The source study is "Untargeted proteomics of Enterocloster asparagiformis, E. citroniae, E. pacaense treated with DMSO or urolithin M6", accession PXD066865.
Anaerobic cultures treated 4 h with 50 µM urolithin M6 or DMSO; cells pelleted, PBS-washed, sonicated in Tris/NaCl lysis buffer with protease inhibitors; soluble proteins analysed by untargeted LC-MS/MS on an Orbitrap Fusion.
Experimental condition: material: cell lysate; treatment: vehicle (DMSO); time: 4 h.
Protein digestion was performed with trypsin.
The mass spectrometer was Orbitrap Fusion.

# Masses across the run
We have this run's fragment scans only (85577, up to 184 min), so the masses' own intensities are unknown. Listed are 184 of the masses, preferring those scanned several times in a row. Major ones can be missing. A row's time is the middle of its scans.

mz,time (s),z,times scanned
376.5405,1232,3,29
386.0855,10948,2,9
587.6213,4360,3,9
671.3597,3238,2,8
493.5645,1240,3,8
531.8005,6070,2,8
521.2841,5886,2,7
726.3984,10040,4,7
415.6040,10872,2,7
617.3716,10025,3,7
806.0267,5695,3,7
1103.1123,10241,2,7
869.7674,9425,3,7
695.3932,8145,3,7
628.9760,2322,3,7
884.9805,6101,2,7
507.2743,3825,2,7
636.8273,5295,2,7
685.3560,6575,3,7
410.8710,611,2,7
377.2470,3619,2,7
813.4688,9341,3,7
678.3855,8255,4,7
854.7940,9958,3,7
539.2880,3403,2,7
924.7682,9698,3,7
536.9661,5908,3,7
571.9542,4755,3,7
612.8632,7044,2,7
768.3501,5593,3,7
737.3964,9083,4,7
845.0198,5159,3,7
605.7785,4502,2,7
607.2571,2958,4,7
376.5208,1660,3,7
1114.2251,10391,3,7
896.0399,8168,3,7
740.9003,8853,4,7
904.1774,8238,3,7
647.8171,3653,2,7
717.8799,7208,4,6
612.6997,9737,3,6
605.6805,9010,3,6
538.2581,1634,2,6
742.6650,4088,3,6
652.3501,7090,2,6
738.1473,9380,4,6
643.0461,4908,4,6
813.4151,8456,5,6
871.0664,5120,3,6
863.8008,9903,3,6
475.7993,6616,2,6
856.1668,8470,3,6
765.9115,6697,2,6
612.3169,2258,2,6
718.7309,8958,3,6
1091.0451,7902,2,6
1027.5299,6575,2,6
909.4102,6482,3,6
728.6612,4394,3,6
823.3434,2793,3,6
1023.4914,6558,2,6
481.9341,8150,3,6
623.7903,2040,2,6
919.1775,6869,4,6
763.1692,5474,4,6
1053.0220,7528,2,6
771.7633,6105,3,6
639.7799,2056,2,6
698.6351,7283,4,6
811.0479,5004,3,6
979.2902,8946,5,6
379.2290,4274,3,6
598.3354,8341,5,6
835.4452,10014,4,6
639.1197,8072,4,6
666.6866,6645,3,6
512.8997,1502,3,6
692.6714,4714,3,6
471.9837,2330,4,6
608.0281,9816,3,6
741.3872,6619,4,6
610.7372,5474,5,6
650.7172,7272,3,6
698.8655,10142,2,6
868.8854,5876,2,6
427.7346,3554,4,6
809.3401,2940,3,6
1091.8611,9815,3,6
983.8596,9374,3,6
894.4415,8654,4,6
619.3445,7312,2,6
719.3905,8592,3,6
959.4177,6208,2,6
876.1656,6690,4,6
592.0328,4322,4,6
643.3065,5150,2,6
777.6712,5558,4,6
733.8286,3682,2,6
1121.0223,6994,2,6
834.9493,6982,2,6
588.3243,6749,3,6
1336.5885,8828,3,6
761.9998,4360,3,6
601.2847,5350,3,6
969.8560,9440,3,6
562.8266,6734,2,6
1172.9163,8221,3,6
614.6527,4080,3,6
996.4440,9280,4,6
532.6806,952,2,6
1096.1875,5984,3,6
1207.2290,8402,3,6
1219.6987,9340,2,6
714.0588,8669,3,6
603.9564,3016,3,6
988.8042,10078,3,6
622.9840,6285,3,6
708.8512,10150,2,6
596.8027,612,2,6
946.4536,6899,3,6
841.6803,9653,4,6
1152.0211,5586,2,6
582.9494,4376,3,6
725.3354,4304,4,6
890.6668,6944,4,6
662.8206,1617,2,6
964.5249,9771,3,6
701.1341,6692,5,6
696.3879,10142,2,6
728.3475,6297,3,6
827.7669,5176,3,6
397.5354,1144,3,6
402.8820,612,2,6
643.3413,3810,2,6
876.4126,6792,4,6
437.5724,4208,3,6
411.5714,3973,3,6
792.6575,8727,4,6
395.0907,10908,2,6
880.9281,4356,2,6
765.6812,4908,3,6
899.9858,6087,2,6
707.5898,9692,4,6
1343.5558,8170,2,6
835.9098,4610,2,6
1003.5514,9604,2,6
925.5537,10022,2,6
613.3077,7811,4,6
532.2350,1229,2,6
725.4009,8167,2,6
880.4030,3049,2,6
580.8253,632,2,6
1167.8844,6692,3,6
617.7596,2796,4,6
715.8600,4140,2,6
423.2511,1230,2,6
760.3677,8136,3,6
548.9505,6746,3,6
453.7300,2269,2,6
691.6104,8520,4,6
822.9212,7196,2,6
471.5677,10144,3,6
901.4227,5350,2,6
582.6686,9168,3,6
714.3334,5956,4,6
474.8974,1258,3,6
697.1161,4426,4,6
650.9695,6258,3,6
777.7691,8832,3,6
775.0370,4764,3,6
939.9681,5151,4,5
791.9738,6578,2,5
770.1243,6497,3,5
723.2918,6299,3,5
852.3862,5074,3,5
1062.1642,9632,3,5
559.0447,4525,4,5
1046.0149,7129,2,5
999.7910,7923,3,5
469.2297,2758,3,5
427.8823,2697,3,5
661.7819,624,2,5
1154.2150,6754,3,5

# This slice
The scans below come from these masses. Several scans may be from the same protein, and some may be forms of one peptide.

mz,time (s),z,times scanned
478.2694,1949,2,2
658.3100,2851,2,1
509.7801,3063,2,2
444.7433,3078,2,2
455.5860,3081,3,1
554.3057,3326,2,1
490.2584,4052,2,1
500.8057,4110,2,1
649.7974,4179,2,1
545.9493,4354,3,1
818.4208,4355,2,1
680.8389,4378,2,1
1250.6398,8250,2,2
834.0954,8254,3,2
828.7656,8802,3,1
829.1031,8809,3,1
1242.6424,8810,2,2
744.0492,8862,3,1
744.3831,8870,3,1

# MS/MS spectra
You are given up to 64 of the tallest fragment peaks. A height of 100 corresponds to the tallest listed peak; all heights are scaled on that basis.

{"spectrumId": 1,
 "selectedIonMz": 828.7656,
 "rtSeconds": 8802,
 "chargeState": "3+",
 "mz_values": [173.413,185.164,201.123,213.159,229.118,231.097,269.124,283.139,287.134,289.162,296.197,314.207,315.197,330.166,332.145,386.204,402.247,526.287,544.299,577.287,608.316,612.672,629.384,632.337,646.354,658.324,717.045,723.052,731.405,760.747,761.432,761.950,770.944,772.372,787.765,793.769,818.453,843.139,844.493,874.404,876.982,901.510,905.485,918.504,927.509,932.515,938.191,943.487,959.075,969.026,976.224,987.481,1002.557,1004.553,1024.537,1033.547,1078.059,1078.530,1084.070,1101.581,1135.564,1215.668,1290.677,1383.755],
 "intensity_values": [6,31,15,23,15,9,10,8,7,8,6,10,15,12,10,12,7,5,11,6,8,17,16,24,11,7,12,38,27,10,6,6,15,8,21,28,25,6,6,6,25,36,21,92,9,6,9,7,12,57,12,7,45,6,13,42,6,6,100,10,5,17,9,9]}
Peaks accounted for:
* 289.162 = y3
* 402.247 = y4
* 632.337 = y6
* 731.405 = y7
* 844.493 = y8
* 901.510 = y9
* 1002.557 = y10
* 1215.668 = y12
* 1383.755 = y14
* 1078.059 = y22++
* 229.118 = b2
* 330.166 = b3
* 874.404 = b9
* 987.481 = b10
* 201.123 = a2
* 283.139 = int(NPA)
* 296.197 = int(IVT-H2O)
* 314.207 = int(IVT)
ID: DLTPSMTAGINPANVTGIVTELGGR
Conf.: near certain, 99%
From: Phosphoenolpyruvate-protein phosphotransferase (ptsP, A0AA41FHT9, Enterocloster citroniae)
Likely co-fragmented peptide: GTQVIATIPSREELLGKLLGSIQSPITNFAR (4+), giving b3 287.134, b4 386.204, y5 608.316, y7 818.453, y8 905.485, y9 1033.547, y12 1290.677

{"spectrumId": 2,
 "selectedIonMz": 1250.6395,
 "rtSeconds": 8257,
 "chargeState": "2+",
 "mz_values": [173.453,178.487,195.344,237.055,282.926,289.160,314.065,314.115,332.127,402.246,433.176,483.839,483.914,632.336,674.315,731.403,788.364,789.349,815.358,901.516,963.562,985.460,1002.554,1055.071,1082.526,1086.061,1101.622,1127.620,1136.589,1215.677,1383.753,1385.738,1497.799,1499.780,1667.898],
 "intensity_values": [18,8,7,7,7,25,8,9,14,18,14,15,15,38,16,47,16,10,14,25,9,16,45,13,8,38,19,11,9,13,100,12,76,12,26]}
Compared with scan 1, this peptide measures about 15.99 Da heavier. Recurring here: that scan's y3, y4, y6, y7, y9, y10, y12 and y14. Moved by the same mass, divided by the ion's charge: that scan's y22++ to 1086.061.
Peaks accounted for:
* 289.160 = y3
* 402.246 = y4
* 632.336 = y6
* 731.403 = y7
* 901.516 = y9
* 1002.554 = y10
* 1101.622 = y11
* 1215.677 = y12
* 1383.753 = y14
* 1497.799 = y15
* 1667.898 = y17
* 1086.061 = y22++
* 1136.589 = y23++
* 815.358 = b8-H2O
* 985.460 = b10-H2O
* 314.115 = int(PSM(ox)-H2O)
* 332.127 = int(PSM(ox))
* 433.176 = int(TPSM(ox))
ID: DLTPSM(ox)TAGINPANVTGIVTELGGR
Conf.: near certain, 99%
From: Phosphoenolpyruvate-protein phosphotransferase (ptsP, A0AA41FHT9, Enterocloster citroniae)

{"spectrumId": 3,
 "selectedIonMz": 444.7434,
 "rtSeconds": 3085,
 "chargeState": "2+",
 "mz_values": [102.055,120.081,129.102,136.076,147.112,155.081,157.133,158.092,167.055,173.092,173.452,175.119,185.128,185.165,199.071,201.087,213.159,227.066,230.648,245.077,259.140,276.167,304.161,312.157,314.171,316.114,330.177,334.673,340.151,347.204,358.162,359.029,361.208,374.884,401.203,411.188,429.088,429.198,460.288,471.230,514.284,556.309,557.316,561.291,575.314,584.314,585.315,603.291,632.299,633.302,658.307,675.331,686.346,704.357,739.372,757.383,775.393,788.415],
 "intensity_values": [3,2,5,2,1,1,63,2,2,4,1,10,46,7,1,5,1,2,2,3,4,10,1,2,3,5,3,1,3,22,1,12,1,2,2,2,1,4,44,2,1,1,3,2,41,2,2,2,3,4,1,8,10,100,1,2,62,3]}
Peaks accounted for:
* 175.119 = y1
* 276.167 = y2
* 347.204 = y3
* 460.288 = y4
* 230.648 = y4++
* 575.314 = y5
* 704.357 = y6
* 775.393 = y7
* 185.128 = b2
* 314.171 = b3
* 429.198 = b4
* 158.092 = y1-NH3
* 259.140 = y2-NH3
* 330.177 = y3-NH3
* 686.346 = y6-H2O
* 757.383 = y7-H2O
* 411.188 = b4-H2O
* 157.133 = a2
* 401.203 = a4
* 155.081 = int(AT-H2O)
* 173.092 = int(AT)
* 201.087 = int(AE)
* 227.066 = int(ED-H2O)
* 245.077 = int(ED)
* 316.114 = int(AED)
* 340.151 = int(EDL-H2O)
* 358.162 = int(EDL)
* 102.055 = Imm-E
ID: LAEDLATR
Conf.: near certain, 99%
From: Phosphoenolpyruvate-protein phosphotransferase (ptsP, A0AA41FHT9, Enterocloster citroniae)

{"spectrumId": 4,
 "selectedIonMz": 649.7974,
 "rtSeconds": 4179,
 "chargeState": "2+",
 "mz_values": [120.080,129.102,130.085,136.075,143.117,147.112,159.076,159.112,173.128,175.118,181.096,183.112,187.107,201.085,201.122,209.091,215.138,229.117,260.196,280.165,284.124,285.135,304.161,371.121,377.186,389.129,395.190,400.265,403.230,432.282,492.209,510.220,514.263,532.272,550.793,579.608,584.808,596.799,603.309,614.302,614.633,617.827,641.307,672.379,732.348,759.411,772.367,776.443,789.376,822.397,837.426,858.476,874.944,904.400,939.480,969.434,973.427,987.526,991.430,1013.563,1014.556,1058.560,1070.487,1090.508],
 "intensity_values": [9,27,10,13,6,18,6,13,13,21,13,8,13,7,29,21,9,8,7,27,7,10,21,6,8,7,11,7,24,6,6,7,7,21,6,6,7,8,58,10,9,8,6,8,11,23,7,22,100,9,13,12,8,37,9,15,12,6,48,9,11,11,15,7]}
Peaks accounted for:
* 175.118 = y1
* 304.161 = y2
* 403.230 = y3
* 532.272 = y4
* 603.309 = y5
* 732.348 = y6
* 789.376 = y7
* 904.400 = y8
* 991.430 = y9
* 1090.508 = y10
* 209.091 = b2
* 395.190 = b4
* 510.220 = b5
* 514.263 = y4-H2O
* 973.427 = y9-H2O
* 377.186 = b4-H2O
* 492.209 = b5-H2O
* 181.096 = a2
* 280.165 = a3
* 159.112 = int(VS-CO)
* 187.107 = int(VS)
* 201.085 = int(EA)
* 201.122 = int(EV-CO)
* 229.117 = int(EV)
* 389.129 = int(SDGE)
ID: (pyro)-QPVSDGEAEVER
Conf.: near certain, 99%
From: Phosphoenolpyruvate-protein phosphotransferase (ptsP, A0AA41FHT9, Enterocloster citroniae)

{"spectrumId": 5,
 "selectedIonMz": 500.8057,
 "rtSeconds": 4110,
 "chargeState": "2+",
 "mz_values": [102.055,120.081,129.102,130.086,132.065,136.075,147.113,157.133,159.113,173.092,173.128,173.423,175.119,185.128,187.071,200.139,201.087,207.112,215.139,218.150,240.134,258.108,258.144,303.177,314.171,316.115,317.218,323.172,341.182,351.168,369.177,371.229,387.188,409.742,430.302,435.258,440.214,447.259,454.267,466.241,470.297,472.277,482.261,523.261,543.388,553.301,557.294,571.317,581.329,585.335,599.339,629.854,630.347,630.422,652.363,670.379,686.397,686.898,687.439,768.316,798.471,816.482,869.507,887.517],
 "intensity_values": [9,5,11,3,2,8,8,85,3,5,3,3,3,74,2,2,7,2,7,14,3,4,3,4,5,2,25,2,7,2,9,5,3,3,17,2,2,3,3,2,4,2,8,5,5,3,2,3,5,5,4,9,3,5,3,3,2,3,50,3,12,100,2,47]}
Peaks accounted for:
* 147.113 = y1
* 218.150 = y2
* 317.218 = y3
* 430.302 = y4
* 543.388 = y5
* 630.422 = y6
* 687.439 = y7
* 816.482 = y8
* 887.517 = y9
* 185.128 = b2
* 314.171 = b3
* 129.102 = y1-H2O
* 130.086 = y1-NH3
* 200.139 = y2-H2O
* 798.471 = y8-H2O
* 869.507 = y9-H2O
* 435.258 = y9-H2O++
* 440.214 = b5-H2O
* 553.301 = b6-H2O
* 157.133 = a2
* 173.092 = int(AE-CO)
* 187.071 = int(EG)
* 201.087 = int(AE)
* 240.134 = int(GSI-H2O)
* 258.108 = int(AEG)
* 258.144 = int(GSI)
* 371.229 = int(GSII)
* 387.188 = int(EGSI)
* 102.055 = Imm-E
ID: LAEGSIIVAK
Conf.: near certain, 99%
From: Phosphoenolpyruvate-protein phosphotransferase (ptsP, A0AA41FHT9, Enterocloster citroniae)

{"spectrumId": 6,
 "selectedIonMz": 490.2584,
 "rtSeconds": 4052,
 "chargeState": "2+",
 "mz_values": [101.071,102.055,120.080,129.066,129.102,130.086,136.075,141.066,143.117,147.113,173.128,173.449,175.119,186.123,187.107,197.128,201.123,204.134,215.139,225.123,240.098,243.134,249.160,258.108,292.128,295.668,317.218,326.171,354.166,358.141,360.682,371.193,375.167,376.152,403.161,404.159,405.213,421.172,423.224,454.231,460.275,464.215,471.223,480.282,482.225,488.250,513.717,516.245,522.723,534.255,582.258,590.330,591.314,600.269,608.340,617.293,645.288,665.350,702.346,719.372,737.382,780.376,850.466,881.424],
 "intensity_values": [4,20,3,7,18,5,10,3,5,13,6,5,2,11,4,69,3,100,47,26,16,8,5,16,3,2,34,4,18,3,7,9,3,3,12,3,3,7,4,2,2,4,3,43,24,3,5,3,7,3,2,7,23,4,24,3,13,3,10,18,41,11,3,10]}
Peaks accounted for:
* 147.113 = y1
* 204.134 = y2
* 317.218 = y3
* 480.282 = y4
* 608.340 = y5
* 737.382 = y6
* 850.466 = y7
* 243.134 = b2
* 129.102 = y1-H2O
* 130.086 = y1-NH3
* 186.123 = y2-H2O
* 187.107 = y2-NH3
* 591.314 = y5-NH3
* 719.372 = y6-H2O
* 360.682 = y6-NH3++
* 225.123 = b2-H2O
* 354.166 = b3-H2O
* 482.225 = b4-H2O
* 645.288 = b5-H2O
* 102.055 = a1
* 215.139 = a2
* 240.098 = int(EQ-H2O)
* 258.108 = int(EQ)
* 292.128 = int(QY)
* 371.193 = int(LEQ)
* 403.161 = int(EQY-H2O)
* 405.213 = int(QYI)
* 421.172 = int(EQY)
* 534.255 = int(LEQY)
* 101.071 = Imm-Q
* 136.075 = Imm-Y
ID: ELEQYIGK
Conf.: near certain, 99%
From: Phosphoenolpyruvate-protein phosphotransferase (ptsP, A0AA41FHT9, Enterocloster citroniae)
Likely co-fragmented peptide: VTDEIFEK (2+), giving b2 201.123, y3 423.224, y5 665.350, y6 780.376, y7 881.424

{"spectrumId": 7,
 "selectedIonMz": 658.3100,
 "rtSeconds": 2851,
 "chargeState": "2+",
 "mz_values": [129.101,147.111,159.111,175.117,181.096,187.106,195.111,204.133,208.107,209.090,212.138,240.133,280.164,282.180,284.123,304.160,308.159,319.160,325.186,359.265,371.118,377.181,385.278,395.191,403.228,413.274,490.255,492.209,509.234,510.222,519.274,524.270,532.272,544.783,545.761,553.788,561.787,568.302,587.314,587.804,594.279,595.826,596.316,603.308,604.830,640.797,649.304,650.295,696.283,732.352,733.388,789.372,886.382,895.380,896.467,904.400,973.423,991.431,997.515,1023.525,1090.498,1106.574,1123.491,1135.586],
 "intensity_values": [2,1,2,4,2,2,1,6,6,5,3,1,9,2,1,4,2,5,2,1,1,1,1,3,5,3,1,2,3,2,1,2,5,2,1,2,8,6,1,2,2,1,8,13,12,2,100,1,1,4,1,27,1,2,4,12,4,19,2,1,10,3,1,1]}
Compared with scan 4, the neutral mass is about 17.03 Da heavier. The peaks in common include scan 4's y3, y4, y5, y6, y7, y8, y9 and y10.
Peaks accounted for:
* 175.117 = y1
* 304.160 = y2
* 403.228 = y3
* 532.272 = y4
* 603.308 = y5
* 732.352 = y6
* 789.372 = y7
* 395.191 = y7++
* 904.400 = y8
* 991.431 = y9
* 1090.498 = y10
* 594.279 = y11++
* 325.186 = b3
* 886.382 = y8-H2O
* 973.423 = y9-H2O
* 208.107 = b2-H2O
* 209.090 = b2-NH3
* 308.159 = b3-NH3
* 509.234 = b5-H2O
* 510.222 = b5-NH3
* 696.283 = b7-NH3
* 895.380 = b9-H2O
* 1123.491 = b11-H2O
* 649.304 = precursor-H2O++
* 159.111 = int(VS-CO)
* 187.106 = int(VS)
ID: QPVSDGEAEVER
Conf.: near certain, 99%
From: Phosphoenolpyruvate-protein phosphotransferase (ptsP, A0AA41FHT9, Enterocloster citroniae)

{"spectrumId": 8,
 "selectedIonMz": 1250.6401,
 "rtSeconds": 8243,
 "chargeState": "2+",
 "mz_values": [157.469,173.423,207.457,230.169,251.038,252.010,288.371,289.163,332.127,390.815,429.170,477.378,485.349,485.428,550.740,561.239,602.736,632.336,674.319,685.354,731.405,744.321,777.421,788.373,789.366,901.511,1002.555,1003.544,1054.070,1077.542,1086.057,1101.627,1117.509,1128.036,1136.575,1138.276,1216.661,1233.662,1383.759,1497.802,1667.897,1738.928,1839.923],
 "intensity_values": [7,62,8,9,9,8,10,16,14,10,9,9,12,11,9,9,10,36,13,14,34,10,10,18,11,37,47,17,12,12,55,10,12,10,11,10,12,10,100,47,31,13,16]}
Same precursor as scan 2 and at about the same time. The peaks in common include scan 2's y9, y10, y11, y14, y15, y17, y22++ and y23++.
Peaks accounted for:
* 289.163 = y3
* 632.336 = y6
* 731.405 = y7
* 901.511 = y9
* 1002.555 = y10
* 1101.627 = y11
* 1383.759 = y14
* 1497.802 = y15
* 1667.897 = y17
* 1738.928 = y18
* 1086.057 = y22++
* 1136.575 = y23++
* 1117.509 = b11
* 1077.542 = y22-NH3++
* 744.321 = b7-H2O
* 332.127 = int(PSM(ox))
ID: DLTPSM(ox)TAGINPANVTGIVTELGGR
Conf.: near certain, 99%
From: Phosphoenolpyruvate-protein phosphotransferase (ptsP, A0AA41FHT9, Enterocloster citroniae)

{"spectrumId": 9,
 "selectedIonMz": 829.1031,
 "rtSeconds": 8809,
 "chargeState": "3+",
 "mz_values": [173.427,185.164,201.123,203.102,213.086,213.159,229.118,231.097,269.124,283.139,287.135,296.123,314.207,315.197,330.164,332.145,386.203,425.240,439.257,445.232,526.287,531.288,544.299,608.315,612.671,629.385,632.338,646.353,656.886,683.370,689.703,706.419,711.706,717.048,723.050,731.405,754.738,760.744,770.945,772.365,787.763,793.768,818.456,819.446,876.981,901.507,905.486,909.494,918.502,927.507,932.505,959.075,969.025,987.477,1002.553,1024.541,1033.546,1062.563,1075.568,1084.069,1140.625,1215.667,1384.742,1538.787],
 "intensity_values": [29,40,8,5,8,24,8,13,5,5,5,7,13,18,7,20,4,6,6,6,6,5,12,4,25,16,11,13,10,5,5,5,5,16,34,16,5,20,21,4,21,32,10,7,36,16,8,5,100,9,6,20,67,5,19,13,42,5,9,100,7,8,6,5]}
Peaks accounted for:
* 531.288 = y5
* 632.338 = y6
* 731.405 = y7
* 901.507 = y9
* 1002.553 = y10
* 1215.667 = y12
* 229.118 = b2
* 330.164 = b3
* 987.477 = b10
* 683.370 = y14-H2O++
* 201.123 = a2
ID: DLTPSMTAGINPANVTGIVTELGGR isolated at M+1
Conf.: very likely, 85%
Close rivals: another sequence or form [long shot, 15%]
From: Phosphoenolpyruvate-protein phosphotransferase (ptsP, A0AA41FHT9, Enterocloster citroniae)

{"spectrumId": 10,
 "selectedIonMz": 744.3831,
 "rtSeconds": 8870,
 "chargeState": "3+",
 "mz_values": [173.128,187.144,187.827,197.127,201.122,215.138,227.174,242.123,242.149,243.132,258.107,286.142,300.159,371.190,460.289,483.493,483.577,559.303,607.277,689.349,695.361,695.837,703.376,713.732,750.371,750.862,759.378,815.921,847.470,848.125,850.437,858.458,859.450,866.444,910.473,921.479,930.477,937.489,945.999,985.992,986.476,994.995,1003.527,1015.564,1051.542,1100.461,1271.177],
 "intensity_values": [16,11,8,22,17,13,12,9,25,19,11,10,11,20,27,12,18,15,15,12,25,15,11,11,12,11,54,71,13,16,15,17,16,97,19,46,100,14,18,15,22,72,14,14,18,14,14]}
Peaks accounted for:
* 460.289 = y4
* 695.361 = y12++
* 759.378 = y13++
* 815.921 = y14++
* 866.444 = y15++
* 930.477 = y16++
* 994.995 = y17++
* 1051.542 = y18++
* 242.149 = b3
* 371.190 = b4
* 750.371 = y13-H2O++
* 750.862 = y13-NH3++
* 921.479 = y16-H2O++
* 985.992 = y17-H2O++
* 986.476 = y17-NH3++
* 187.144 = int(TI-CO)
* 197.127 = int(TI-H2O)
* 215.138 = int(TI)
* 243.132 = int(LE)
* 258.107 = int(EQ)
ID: GALEQTIQDTERLAEDLATR isolated at M+1
Conf.: very likely, 90%
From: Phosphoenolpyruvate-protein phosphotransferase (ptsP, A0AA41FHT9, Enterocloster citroniae)

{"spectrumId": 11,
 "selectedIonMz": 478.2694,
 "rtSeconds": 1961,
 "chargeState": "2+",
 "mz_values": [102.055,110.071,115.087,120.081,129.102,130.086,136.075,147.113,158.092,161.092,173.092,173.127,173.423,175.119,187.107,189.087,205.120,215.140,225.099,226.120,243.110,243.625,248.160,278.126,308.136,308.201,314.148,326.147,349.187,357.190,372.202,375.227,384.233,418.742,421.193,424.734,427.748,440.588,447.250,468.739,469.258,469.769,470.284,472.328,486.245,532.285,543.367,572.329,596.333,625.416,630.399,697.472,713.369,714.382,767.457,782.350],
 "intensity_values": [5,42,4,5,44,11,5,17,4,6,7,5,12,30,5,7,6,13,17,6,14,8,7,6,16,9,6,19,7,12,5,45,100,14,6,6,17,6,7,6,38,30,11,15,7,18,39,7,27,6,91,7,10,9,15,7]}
Peaks accounted for:
* 175.119 = y1
* 472.328 = y4
* 543.367 = y5
* 630.399 = y6
* 767.457 = y7
* 384.233 = y7++
* 427.748 = y8++
* 189.087 = b2
* 326.147 = b3
* 158.092 = y1-NH3
* 375.227 = y7-H2O++
* 418.742 = y8-H2O++
* 308.136 = b3-H2O
* 161.092 = a2
* 225.099 = int(SH)
* 110.071 = Imm-H
ID: TSHSAILAR
Conf.: near certain, 99%
From: Phosphoenolpyruvate-protein phosphotransferase (ptsP, A0AA41FHT9, Enterocloster citroniae)

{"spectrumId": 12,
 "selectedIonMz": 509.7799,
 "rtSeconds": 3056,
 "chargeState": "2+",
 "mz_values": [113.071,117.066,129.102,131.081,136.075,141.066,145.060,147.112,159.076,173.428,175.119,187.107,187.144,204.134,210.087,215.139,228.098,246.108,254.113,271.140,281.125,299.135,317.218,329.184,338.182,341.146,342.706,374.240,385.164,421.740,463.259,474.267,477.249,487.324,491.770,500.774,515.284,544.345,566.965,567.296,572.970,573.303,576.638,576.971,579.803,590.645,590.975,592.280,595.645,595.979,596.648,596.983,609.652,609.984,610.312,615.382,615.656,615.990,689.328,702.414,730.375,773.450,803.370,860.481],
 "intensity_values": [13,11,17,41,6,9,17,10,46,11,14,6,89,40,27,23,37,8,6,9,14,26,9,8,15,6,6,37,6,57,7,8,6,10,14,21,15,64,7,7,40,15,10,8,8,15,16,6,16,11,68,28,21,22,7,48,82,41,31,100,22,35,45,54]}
Peaks accounted for:
* 147.112 = y1
* 204.134 = y2
* 317.218 = y3
* 374.240 = y4
* 487.324 = y5
* 544.345 = y6
* 615.382 = y7
* 702.414 = y8
* 773.450 = y9
* 860.481 = y10
* 159.076 = b2
* 246.108 = b3
* 129.102 = y1-H2O
* 187.107 = y2-NH3
* 342.706 = y8-H2O++
* 421.740 = y10-H2O++
* 141.066 = b2-H2O
* 228.098 = b3-H2O
* 299.135 = b4-H2O
* 131.081 = a2
* 500.774 = precursor-H2O++
ID: GTSASAGIGIGK
Conf.: near certain, 99%
From: Phosphoenolpyruvate-protein phosphotransferase (ptsP, A0AA41FHT9, Enterocloster citroniae)
Likely co-fragmented peptide: TINPDQMAK (2+), giving b2 215.139, b3 329.184, y4 477.249, y5 592.280, y6 689.328, y7 803.370

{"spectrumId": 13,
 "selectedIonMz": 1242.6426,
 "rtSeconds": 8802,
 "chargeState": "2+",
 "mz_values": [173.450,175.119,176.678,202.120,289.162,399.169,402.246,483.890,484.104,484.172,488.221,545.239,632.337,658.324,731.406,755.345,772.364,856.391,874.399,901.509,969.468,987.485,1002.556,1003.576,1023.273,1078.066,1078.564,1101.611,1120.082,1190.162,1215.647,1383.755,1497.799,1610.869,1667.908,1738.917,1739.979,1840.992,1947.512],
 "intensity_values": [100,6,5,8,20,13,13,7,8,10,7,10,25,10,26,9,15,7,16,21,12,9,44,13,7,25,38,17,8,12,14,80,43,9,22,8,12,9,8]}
The same neutral mass as scan 1, at another charge and at about the same time. Recurring here: that scan's y3, y4, y6, y7, y9, y10, y14 and y22++.
Peaks accounted for:
* 175.119 = y1
* 289.162 = y3
* 402.246 = y4
* 632.337 = y6
* 731.406 = y7
* 901.509 = y9
* 1002.556 = y10
* 1101.611 = y11
* 1383.755 = y14
* 1497.799 = y15
* 1610.869 = y16
* 1667.908 = y17
* 1078.066 = y22++
* 874.399 = b9
* 987.485 = b10
* 1120.082 = y23-NH3++
* 856.391 = b9-H2O
* 969.468 = b10-H2O
* 545.239 = int(PSMTAG)
* 1078.564 = y22++ isotope
ID: DLTPSMTAGINPANVTGIVTELGGR
Conf.: near certain, 99%
From: Phosphoenolpyruvate-protein phosphotransferase (ptsP, A0AA41FHT9, Enterocloster citroniae)

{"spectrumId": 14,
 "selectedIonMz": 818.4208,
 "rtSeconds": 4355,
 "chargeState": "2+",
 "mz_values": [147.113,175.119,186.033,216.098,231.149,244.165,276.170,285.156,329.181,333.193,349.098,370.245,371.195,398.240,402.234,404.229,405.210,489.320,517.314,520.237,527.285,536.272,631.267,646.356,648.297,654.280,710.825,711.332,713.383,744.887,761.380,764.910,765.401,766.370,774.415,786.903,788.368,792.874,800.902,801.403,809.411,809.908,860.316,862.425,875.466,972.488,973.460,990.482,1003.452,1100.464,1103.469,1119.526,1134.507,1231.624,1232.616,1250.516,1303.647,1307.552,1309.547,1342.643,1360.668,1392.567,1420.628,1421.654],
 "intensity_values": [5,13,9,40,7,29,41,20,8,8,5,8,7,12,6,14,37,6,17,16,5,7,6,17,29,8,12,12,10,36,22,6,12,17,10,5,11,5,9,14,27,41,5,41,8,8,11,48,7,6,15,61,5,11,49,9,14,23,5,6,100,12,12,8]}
Peaks accounted for:
* 175.119 = y1
* 405.210 = y3
* 520.237 = y4
* 648.297 = y5
* 761.380 = y6
* 862.425 = y7
* 990.482 = y8
* 1119.526 = y9
* 1232.616 = y10
* 1303.647 = y11
* 1360.668 = y12
* 744.887 = y13++
* 276.170 = b2
* 333.193 = b3
* 404.229 = b4
* 517.314 = b5
* 646.356 = b6
* 774.415 = b7
* 875.466 = b8
* 1231.624 = b11
* 631.267 = y5-NH3
* 973.460 = y8-NH3
* 489.320 = a5
* 809.411 = precursor-H2O++
* 809.908 = precursor-NH3++
* 370.245 = int(KGAL)
* 371.195 = int(LEQ)
ID: FKGALEQTIQDTER
Conf.: near certain, 99%
From: Phosphoenolpyruvate-protein phosphotransferase (ptsP, A0AA41FHT9, Enterocloster citroniae)

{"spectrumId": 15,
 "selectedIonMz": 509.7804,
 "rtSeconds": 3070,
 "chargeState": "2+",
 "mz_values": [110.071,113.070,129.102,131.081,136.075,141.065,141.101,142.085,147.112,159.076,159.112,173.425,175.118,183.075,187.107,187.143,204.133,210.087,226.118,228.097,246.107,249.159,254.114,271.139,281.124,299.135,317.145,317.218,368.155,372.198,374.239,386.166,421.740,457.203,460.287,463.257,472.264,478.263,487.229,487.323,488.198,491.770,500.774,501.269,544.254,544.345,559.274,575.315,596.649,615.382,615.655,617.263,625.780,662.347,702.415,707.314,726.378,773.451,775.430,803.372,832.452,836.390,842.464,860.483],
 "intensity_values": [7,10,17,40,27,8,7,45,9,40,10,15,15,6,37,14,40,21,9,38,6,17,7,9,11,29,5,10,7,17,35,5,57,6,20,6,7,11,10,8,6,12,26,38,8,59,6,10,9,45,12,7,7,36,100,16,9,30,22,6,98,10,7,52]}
Same precursor as scan 12 and at about the same time. The peaks in common include that scan's y3, y4, y5, y6, y7, y8, y9 and y10.
Peaks accounted for:
* 147.112 = y1
* 204.133 = y2
* 317.218 = y3
* 374.239 = y4
* 487.323 = y5
* 544.345 = y6
* 615.382 = y7
* 702.415 = y8
* 773.451 = y9
* 860.483 = y10
* 159.076 = b2
* 246.107 = b3
* 317.145 = b4
* 129.102 = y1-H2O
* 187.107 = y2-NH3
* 842.464 = y10-H2O
* 421.740 = y10-H2O++
* 472.264 = y11-H2O++
* 141.065 = b2-H2O
* 228.097 = b3-H2O
* 299.135 = b4-H2O
* 386.166 = b5-H2O
* 457.203 = b6-H2O
* 131.081 = a2
* 500.774 = precursor-H2O++
* 501.269 = precursor-NH3++
ID: GTSASAGIGIGK
Conf.: near certain, 99%
From: Phosphoenolpyruvate-protein phosphotransferase (ptsP, A0AA41FHT9, Enterocloster citroniae)

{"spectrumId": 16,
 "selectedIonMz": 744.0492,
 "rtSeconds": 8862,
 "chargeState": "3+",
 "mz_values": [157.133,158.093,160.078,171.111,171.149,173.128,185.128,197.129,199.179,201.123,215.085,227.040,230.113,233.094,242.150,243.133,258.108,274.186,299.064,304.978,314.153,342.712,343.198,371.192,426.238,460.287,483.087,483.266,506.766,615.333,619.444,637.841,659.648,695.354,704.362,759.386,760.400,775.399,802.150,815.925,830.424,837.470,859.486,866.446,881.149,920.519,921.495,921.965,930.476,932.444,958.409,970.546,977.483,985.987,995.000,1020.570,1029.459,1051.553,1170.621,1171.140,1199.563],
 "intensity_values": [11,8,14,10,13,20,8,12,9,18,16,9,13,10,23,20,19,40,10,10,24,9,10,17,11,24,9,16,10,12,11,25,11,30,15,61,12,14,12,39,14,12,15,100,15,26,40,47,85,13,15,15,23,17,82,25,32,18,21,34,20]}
Relative to scan 3, the neutral mass is about 1341.65 Da heavier. Recurring here: that scan's y4, y6 and y7.
Peaks accounted for:
* 460.287 = y4
* 704.362 = y6
* 775.399 = y7
* 637.841 = y11++
* 695.354 = y12++
* 759.386 = y13++
* 815.925 = y14++
* 866.446 = y15++
* 930.476 = y16++
* 995.000 = y17++
* 1051.553 = y18++
* 242.150 = b3
* 371.192 = b4
* 158.093 = y1-NH3
* 921.965 = y16-NH3++
* 985.987 = y17-H2O++
* 343.198 = a4
* 157.133 = int(AL-CO)
* 185.128 = int(AL)
* 230.113 = int(QT)
* 243.133 = int(LE)
* 258.108 = int(EQ)
ID: GALEQTIQDTERLAEDLATR
Conf.: near certain, 99%
From: Phosphoenolpyruvate-protein phosphotransferase (ptsP, A0AA41FHT9, Enterocloster citroniae)

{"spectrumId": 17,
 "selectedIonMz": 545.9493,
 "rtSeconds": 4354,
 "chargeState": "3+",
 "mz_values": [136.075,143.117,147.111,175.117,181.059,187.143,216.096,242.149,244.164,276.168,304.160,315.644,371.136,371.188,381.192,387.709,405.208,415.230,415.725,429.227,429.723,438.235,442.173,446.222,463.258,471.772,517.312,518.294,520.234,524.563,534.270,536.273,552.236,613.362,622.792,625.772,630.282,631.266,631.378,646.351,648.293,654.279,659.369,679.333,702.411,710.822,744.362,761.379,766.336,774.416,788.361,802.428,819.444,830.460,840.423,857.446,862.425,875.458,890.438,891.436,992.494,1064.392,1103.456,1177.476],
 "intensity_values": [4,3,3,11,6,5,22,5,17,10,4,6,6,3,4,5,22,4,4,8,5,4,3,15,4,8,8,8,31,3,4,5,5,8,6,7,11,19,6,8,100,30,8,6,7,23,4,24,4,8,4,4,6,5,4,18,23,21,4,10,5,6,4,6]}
Same neutral mass as scan 14, at another charge and at about the same time. Recurring here: that scan's b7, b8, y1, y3, y4, y5, y6 and y7.
Peaks accounted for:
* 175.117 = y1
* 304.160 = y2
* 405.208 = y3
* 520.234 = y4
* 648.293 = y5
* 761.379 = y6
* 381.192 = y6++
* 862.425 = y7
* 276.168 = b2
* 517.312 = b5
* 646.351 = b6
* 774.416 = b7
* 387.709 = b7++
* 875.458 = b8
* 438.235 = b8++
* 630.282 = y5-H2O
* 631.266 = y5-NH3
* 315.644 = y5-H2O++
* 857.446 = b8-H2O
* 429.227 = b8-H2O++
* 429.723 = b8-NH3++
* 242.149 = int(IQ)
ID: FKGALEQTIQDTER
Conf.: near certain, 99%
From: Phosphoenolpyruvate-protein phosphotransferase (ptsP, A0AA41FHT9, Enterocloster citroniae)

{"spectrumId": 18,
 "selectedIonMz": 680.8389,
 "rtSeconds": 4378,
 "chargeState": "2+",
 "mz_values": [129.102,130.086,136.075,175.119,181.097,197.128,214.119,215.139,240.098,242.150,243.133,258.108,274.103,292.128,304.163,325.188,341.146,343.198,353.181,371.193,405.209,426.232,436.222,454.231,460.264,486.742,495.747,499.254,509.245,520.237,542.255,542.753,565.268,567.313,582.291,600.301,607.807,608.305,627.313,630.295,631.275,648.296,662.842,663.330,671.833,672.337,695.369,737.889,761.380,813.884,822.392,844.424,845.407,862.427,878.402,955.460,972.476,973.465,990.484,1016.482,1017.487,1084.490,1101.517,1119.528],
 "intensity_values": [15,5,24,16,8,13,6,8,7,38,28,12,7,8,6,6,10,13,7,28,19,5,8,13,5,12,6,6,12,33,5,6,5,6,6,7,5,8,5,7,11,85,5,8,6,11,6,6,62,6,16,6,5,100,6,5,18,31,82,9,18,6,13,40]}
Relative to scan 17, this peptide measures about 275.16 Da lighter. Recurring here: scan 17's y1, y2, y3, y4, y5, y6 and y7. Moved by the same mass: scan 17's b5 to 242.150 (b3 here), b6 to 371.193 (b4 here), b7 to 499.254 (b5 here), b8 to 600.301 (b6 here).
Peaks accounted for:
* 175.119 = y1
* 304.163 = y2
* 405.209 = y3
* 520.237 = y4
* 648.296 = y5
* 761.380 = y6
* 862.427 = y7
* 990.484 = y8
* 495.747 = y8++
* 1119.528 = y9
* 242.150 = b3
* 371.193 = b4
* 499.254 = b5
* 600.301 = b6
* 631.275 = y5-NH3
* 844.424 = y7-H2O
* 845.407 = y7-NH3
* 972.476 = y8-H2O
* 973.465 = y8-NH3
* 486.742 = y8-H2O++
* 1101.517 = y9-H2O
* 607.807 = y10-H2O++
* 353.181 = b4-H2O
* 582.291 = b6-H2O
* 695.369 = b7-H2O
* 343.198 = a4
* 671.833 = precursor-H2O++
* 197.128 = int(TI-H2O)
* 215.139 = int(TI)
* 240.098 = int(EQ-H2O)
* 243.133 = int(LE)
* 258.108 = int(EQ)
ID: GALEQTIQDTER
Conf.: near certain, 99%
From: Phosphoenolpyruvate-protein phosphotransferase (ptsP, A0AA41FHT9, Enterocloster citroniae)

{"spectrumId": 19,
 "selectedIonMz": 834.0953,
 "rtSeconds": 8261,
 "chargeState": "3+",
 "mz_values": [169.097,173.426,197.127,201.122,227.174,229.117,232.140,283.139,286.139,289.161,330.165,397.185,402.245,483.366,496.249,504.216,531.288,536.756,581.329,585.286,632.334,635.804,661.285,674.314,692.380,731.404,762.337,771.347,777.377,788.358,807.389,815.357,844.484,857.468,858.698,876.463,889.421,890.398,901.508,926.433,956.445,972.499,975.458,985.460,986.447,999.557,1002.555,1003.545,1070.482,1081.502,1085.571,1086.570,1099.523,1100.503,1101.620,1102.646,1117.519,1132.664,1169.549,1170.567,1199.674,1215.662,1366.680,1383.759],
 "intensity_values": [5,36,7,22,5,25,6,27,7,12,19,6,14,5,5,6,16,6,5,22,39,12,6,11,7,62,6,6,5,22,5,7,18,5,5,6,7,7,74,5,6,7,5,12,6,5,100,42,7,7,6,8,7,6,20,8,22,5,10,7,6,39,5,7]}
The same neutral mass as scan 2, at another charge and at about the same time. Recurring here: that scan's y4, y6, y7, y9, y10, y11, y12 and y14.
Peaks accounted for:
* 232.140 = y2
* 289.161 = y3
* 402.245 = y4
* 531.288 = y5
* 632.334 = y6
* 731.404 = y7
* 844.484 = y8
* 901.508 = y9
* 1002.555 = y10
* 1101.620 = y11
* 1215.662 = y12
* 1383.759 = y14
* 692.380 = y14++
* 229.117 = b2
* 330.165 = b3
* 661.285 = b6
* 762.337 = b7
* 890.398 = b9
* 1117.519 = b11
* 815.357 = b8-H2O
* 985.460 = b10-H2O
* 201.122 = a2
* 169.097 = int(PA)
* 283.139 = int(NPA)
* 286.139 = int(TPS)
* 397.185 = int(NPAN)
ID: DLTPSM(ox)TAGINPANVTGIVTELGGR
Conf.: near certain, 99%
From: Phosphoenolpyruvate-protein phosphotransferase (ptsP, A0AA41FHT9, Enterocloster citroniae)

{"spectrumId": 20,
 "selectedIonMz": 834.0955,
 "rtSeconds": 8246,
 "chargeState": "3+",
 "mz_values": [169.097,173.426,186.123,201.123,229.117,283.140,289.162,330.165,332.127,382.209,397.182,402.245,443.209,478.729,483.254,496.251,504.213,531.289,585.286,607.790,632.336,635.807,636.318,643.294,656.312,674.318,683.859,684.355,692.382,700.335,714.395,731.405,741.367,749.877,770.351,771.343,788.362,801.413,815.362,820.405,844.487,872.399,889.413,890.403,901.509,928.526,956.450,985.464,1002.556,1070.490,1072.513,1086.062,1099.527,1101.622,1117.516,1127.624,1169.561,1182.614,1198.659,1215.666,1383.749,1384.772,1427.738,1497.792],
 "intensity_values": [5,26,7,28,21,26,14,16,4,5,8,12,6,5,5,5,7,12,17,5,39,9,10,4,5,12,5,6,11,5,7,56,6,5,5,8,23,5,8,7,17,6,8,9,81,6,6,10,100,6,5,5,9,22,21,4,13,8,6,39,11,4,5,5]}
Same neutral mass as scan 2, in a different charge state and at about the same time. The peaks in common include scan 2's y7, y9, y10, y11, y12, y14, y15 and y22++.
Peaks accounted for:
* 289.162 = y3
* 402.245 = y4
* 531.289 = y5
* 632.336 = y6
* 731.405 = y7
* 844.487 = y8
* 901.509 = y9
* 1002.556 = y10
* 1101.622 = y11
* 1215.666 = y12
* 1383.749 = y14
* 692.382 = y14++
* 1497.792 = y15
* 1086.062 = y22++
* 229.117 = b2
* 330.165 = b3
* 1117.516 = b11
* 815.362 = b8-H2O
* 985.464 = b10-H2O
* 201.123 = a2
* 169.097 = int(PA)
* 283.140 = int(NPA)
* 332.127 = int(PSM(ox))
* 382.209 = int(GINP)
* 397.182 = int(NPAN)
* 483.254 = int(PANVT)
* 504.213 = int(PSM(ox)TA)
ID: DLTPSM(ox)TAGINPANVTGIVTELGGR
Conf.: near certain, 99%
From: Phosphoenolpyruvate-protein phosphotransferase (ptsP, A0AA41FHT9, Enterocloster citroniae)

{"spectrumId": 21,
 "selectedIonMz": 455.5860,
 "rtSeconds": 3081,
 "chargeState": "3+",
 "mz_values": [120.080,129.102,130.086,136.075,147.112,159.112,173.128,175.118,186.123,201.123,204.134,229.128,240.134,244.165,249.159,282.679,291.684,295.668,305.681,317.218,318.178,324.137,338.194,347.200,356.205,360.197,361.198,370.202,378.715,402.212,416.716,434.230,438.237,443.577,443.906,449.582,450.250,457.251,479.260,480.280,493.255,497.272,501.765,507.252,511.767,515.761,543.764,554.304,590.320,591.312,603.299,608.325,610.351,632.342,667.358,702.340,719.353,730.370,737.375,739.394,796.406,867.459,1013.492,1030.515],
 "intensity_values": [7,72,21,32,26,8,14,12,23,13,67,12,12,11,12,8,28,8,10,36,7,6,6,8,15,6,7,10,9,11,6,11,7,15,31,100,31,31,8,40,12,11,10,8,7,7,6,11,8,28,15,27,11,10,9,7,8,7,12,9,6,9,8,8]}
Compared with scan 6, the neutral mass is about 385.23 Da heavier. Recurring here: that scan's y1, y2, y3, y4 and y6.
Peaks accounted for:
* 147.112 = y1
* 204.134 = y2
* 317.218 = y3
* 159.112 = y3++
* 480.280 = y4
* 737.375 = y6
* 554.304 = y9++
* 129.102 = y1-H2O
* 130.086 = y1-NH3
* 186.123 = y2-H2O
* 591.312 = y5-NH3
* 240.134 = b2-H2O
* 497.272 = b4-H2O
* 610.351 = b5-H2O
* 305.681 = b5-H2O++
* 739.394 = b6-H2O
* 370.202 = b6-H2O++
* 867.459 = b7-H2O
* 434.230 = b7-H2O++
* 1030.515 = b8-H2O
* 515.761 = b8-H2O++
* 449.582 = precursor-H2O+++
* 136.075 = Imm-Y
ID: EKKELEQYIGK
Conf.: very likely, 95%
From: Phosphoenolpyruvate-protein phosphotransferase (ptsP, A0AA41FHT9, Enterocloster citroniae)

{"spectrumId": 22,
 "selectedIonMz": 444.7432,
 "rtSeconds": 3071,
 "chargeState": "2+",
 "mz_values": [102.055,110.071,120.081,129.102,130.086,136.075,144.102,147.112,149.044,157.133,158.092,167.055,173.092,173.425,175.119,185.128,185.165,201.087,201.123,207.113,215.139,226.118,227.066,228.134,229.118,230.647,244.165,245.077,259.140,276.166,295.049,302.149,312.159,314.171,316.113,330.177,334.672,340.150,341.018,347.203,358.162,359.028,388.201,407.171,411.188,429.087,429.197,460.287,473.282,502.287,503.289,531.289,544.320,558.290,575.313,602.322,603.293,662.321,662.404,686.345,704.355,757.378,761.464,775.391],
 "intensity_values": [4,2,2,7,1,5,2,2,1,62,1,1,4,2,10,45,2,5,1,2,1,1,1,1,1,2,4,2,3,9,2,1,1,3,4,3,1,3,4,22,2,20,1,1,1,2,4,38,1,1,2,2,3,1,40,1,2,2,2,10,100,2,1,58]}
The same precursor as scan 3 and at about the same time. The peaks in common include that scan's y1, y2, y3, y4, y4++, y5, y6 and y7.
Peaks accounted for:
* 175.119 = y1
* 276.166 = y2
* 347.203 = y3
* 460.287 = y4
* 230.647 = y4++
* 575.313 = y5
* 704.355 = y6
* 775.391 = y7
* 388.201 = y7++
* 185.128 = b2
* 314.171 = b3
* 429.197 = b4
* 158.092 = y1-NH3
* 259.140 = y2-NH3
* 330.177 = y3-NH3
* 558.290 = y5-NH3
* 686.345 = y6-H2O
* 757.378 = y7-H2O
* 411.188 = b4-H2O
* 157.133 = a2
* 173.092 = int(AT)
* 201.087 = int(AE)
* 201.123 = int(DL-CO)
* 227.066 = int(ED-H2O)
* 229.118 = int(DL)
* 245.077 = int(ED)
* 316.113 = int(AED)
* 340.150 = int(EDL-H2O)
* 358.162 = int(EDL)
* 102.055 = Imm-E
ID: LAEDLATR
Conf.: near certain, 99%
From: Phosphoenolpyruvate-protein phosphotransferase (ptsP, A0AA41FHT9, Enterocloster citroniae)

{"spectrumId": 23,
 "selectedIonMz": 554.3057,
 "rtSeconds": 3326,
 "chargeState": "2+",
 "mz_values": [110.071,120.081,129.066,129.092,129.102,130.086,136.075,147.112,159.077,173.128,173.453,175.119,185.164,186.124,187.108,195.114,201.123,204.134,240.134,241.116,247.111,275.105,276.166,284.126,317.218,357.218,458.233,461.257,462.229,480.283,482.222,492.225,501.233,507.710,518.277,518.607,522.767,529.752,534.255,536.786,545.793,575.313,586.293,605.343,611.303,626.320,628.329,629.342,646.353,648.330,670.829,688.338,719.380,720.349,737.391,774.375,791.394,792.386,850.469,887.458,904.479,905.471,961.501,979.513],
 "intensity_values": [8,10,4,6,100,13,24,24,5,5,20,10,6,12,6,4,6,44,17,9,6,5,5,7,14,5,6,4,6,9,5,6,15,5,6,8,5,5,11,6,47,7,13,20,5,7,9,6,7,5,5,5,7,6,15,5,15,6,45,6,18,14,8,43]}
Against scan 6, the neutral mass is about 128.09 Da heavier. Shared peaks include scan 6's y1, y2, y3, y4, y6 and y7.
Peaks accounted for:
* 147.112 = y1
* 204.134 = y2
* 317.218 = y3
* 480.283 = y4
* 737.391 = y6
* 850.469 = y7
* 979.513 = y8
* 628.329 = b5
* 791.394 = b6
* 904.479 = b7
* 961.501 = b8
* 129.102 = y1-H2O
* 130.086 = y1-NH3
* 186.124 = y2-H2O
* 187.108 = y2-NH3
* 719.380 = y6-H2O
* 240.134 = b2-H2O
* 241.116 = b2-NH3
* 611.303 = b5-NH3
* 774.375 = b6-NH3
* 887.458 = b7-NH3
* 545.793 = precursor-NH3++
* 534.255 = int(LEQY)
* 136.075 = Imm-Y
ID: KELEQYIGK
Conf.: near certain, 99%
From: Phosphoenolpyruvate-protein phosphotransferase (ptsP, A0AA41FHT9, Enterocloster citroniae)

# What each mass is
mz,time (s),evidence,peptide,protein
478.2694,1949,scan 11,TSHSAILAR,ptsP
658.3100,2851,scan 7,QPVSDGEAEVER,ptsP
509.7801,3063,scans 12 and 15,GTSASAGIGIGK,ptsP
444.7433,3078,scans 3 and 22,LAEDLATR,ptsP
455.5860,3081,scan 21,EKKELEQYIGK,ptsP
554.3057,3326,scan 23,KELEQYIGK,ptsP
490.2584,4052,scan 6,ELEQYIGK,ptsP
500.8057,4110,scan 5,LAEGSIIVAK,ptsP
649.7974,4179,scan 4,(pyro)-QPVSDGEAEVER,ptsP
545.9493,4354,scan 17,FKGALEQTIQDTER,ptsP
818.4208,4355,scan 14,FKGALEQTIQDTER,ptsP
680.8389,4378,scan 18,GALEQTIQDTER,ptsP
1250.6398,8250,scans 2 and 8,DLTPSM(ox)TAGINPANVTGIVTELGGR,ptsP
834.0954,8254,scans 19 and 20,DLTPSM(ox)TAGINPANVTGIVTELGGR,ptsP
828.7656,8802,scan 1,DLTPSMTAGINPANVTGIVTELGGR,ptsP
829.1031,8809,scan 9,DLTPSMTAGINPANVTGIVTELGGR isolated at M+1,ptsP
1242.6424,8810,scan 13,DLTPSMTAGINPANVTGIVTELGGR,ptsP
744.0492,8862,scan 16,GALEQTIQDTERLAEDLATR,ptsP
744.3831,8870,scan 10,GALEQTIQDTERLAEDLATR isolated at M+1,ptsP

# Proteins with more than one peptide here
- Scans 1, 2, 3, 4, 5, 6, 7, 8, 9, 10, 11, 12, 13, 14, 15, 16, 17, 18, 19, 20, 21, 22 and 23: 12 peptides of Phosphoenolpyruvate-protein phosphotransferase (ptsP, A0AA41FHT9, Enterocloster citroniae). These scans cover residues 4-15, 29-62, 150-193 and 247-257 of its 573 residues.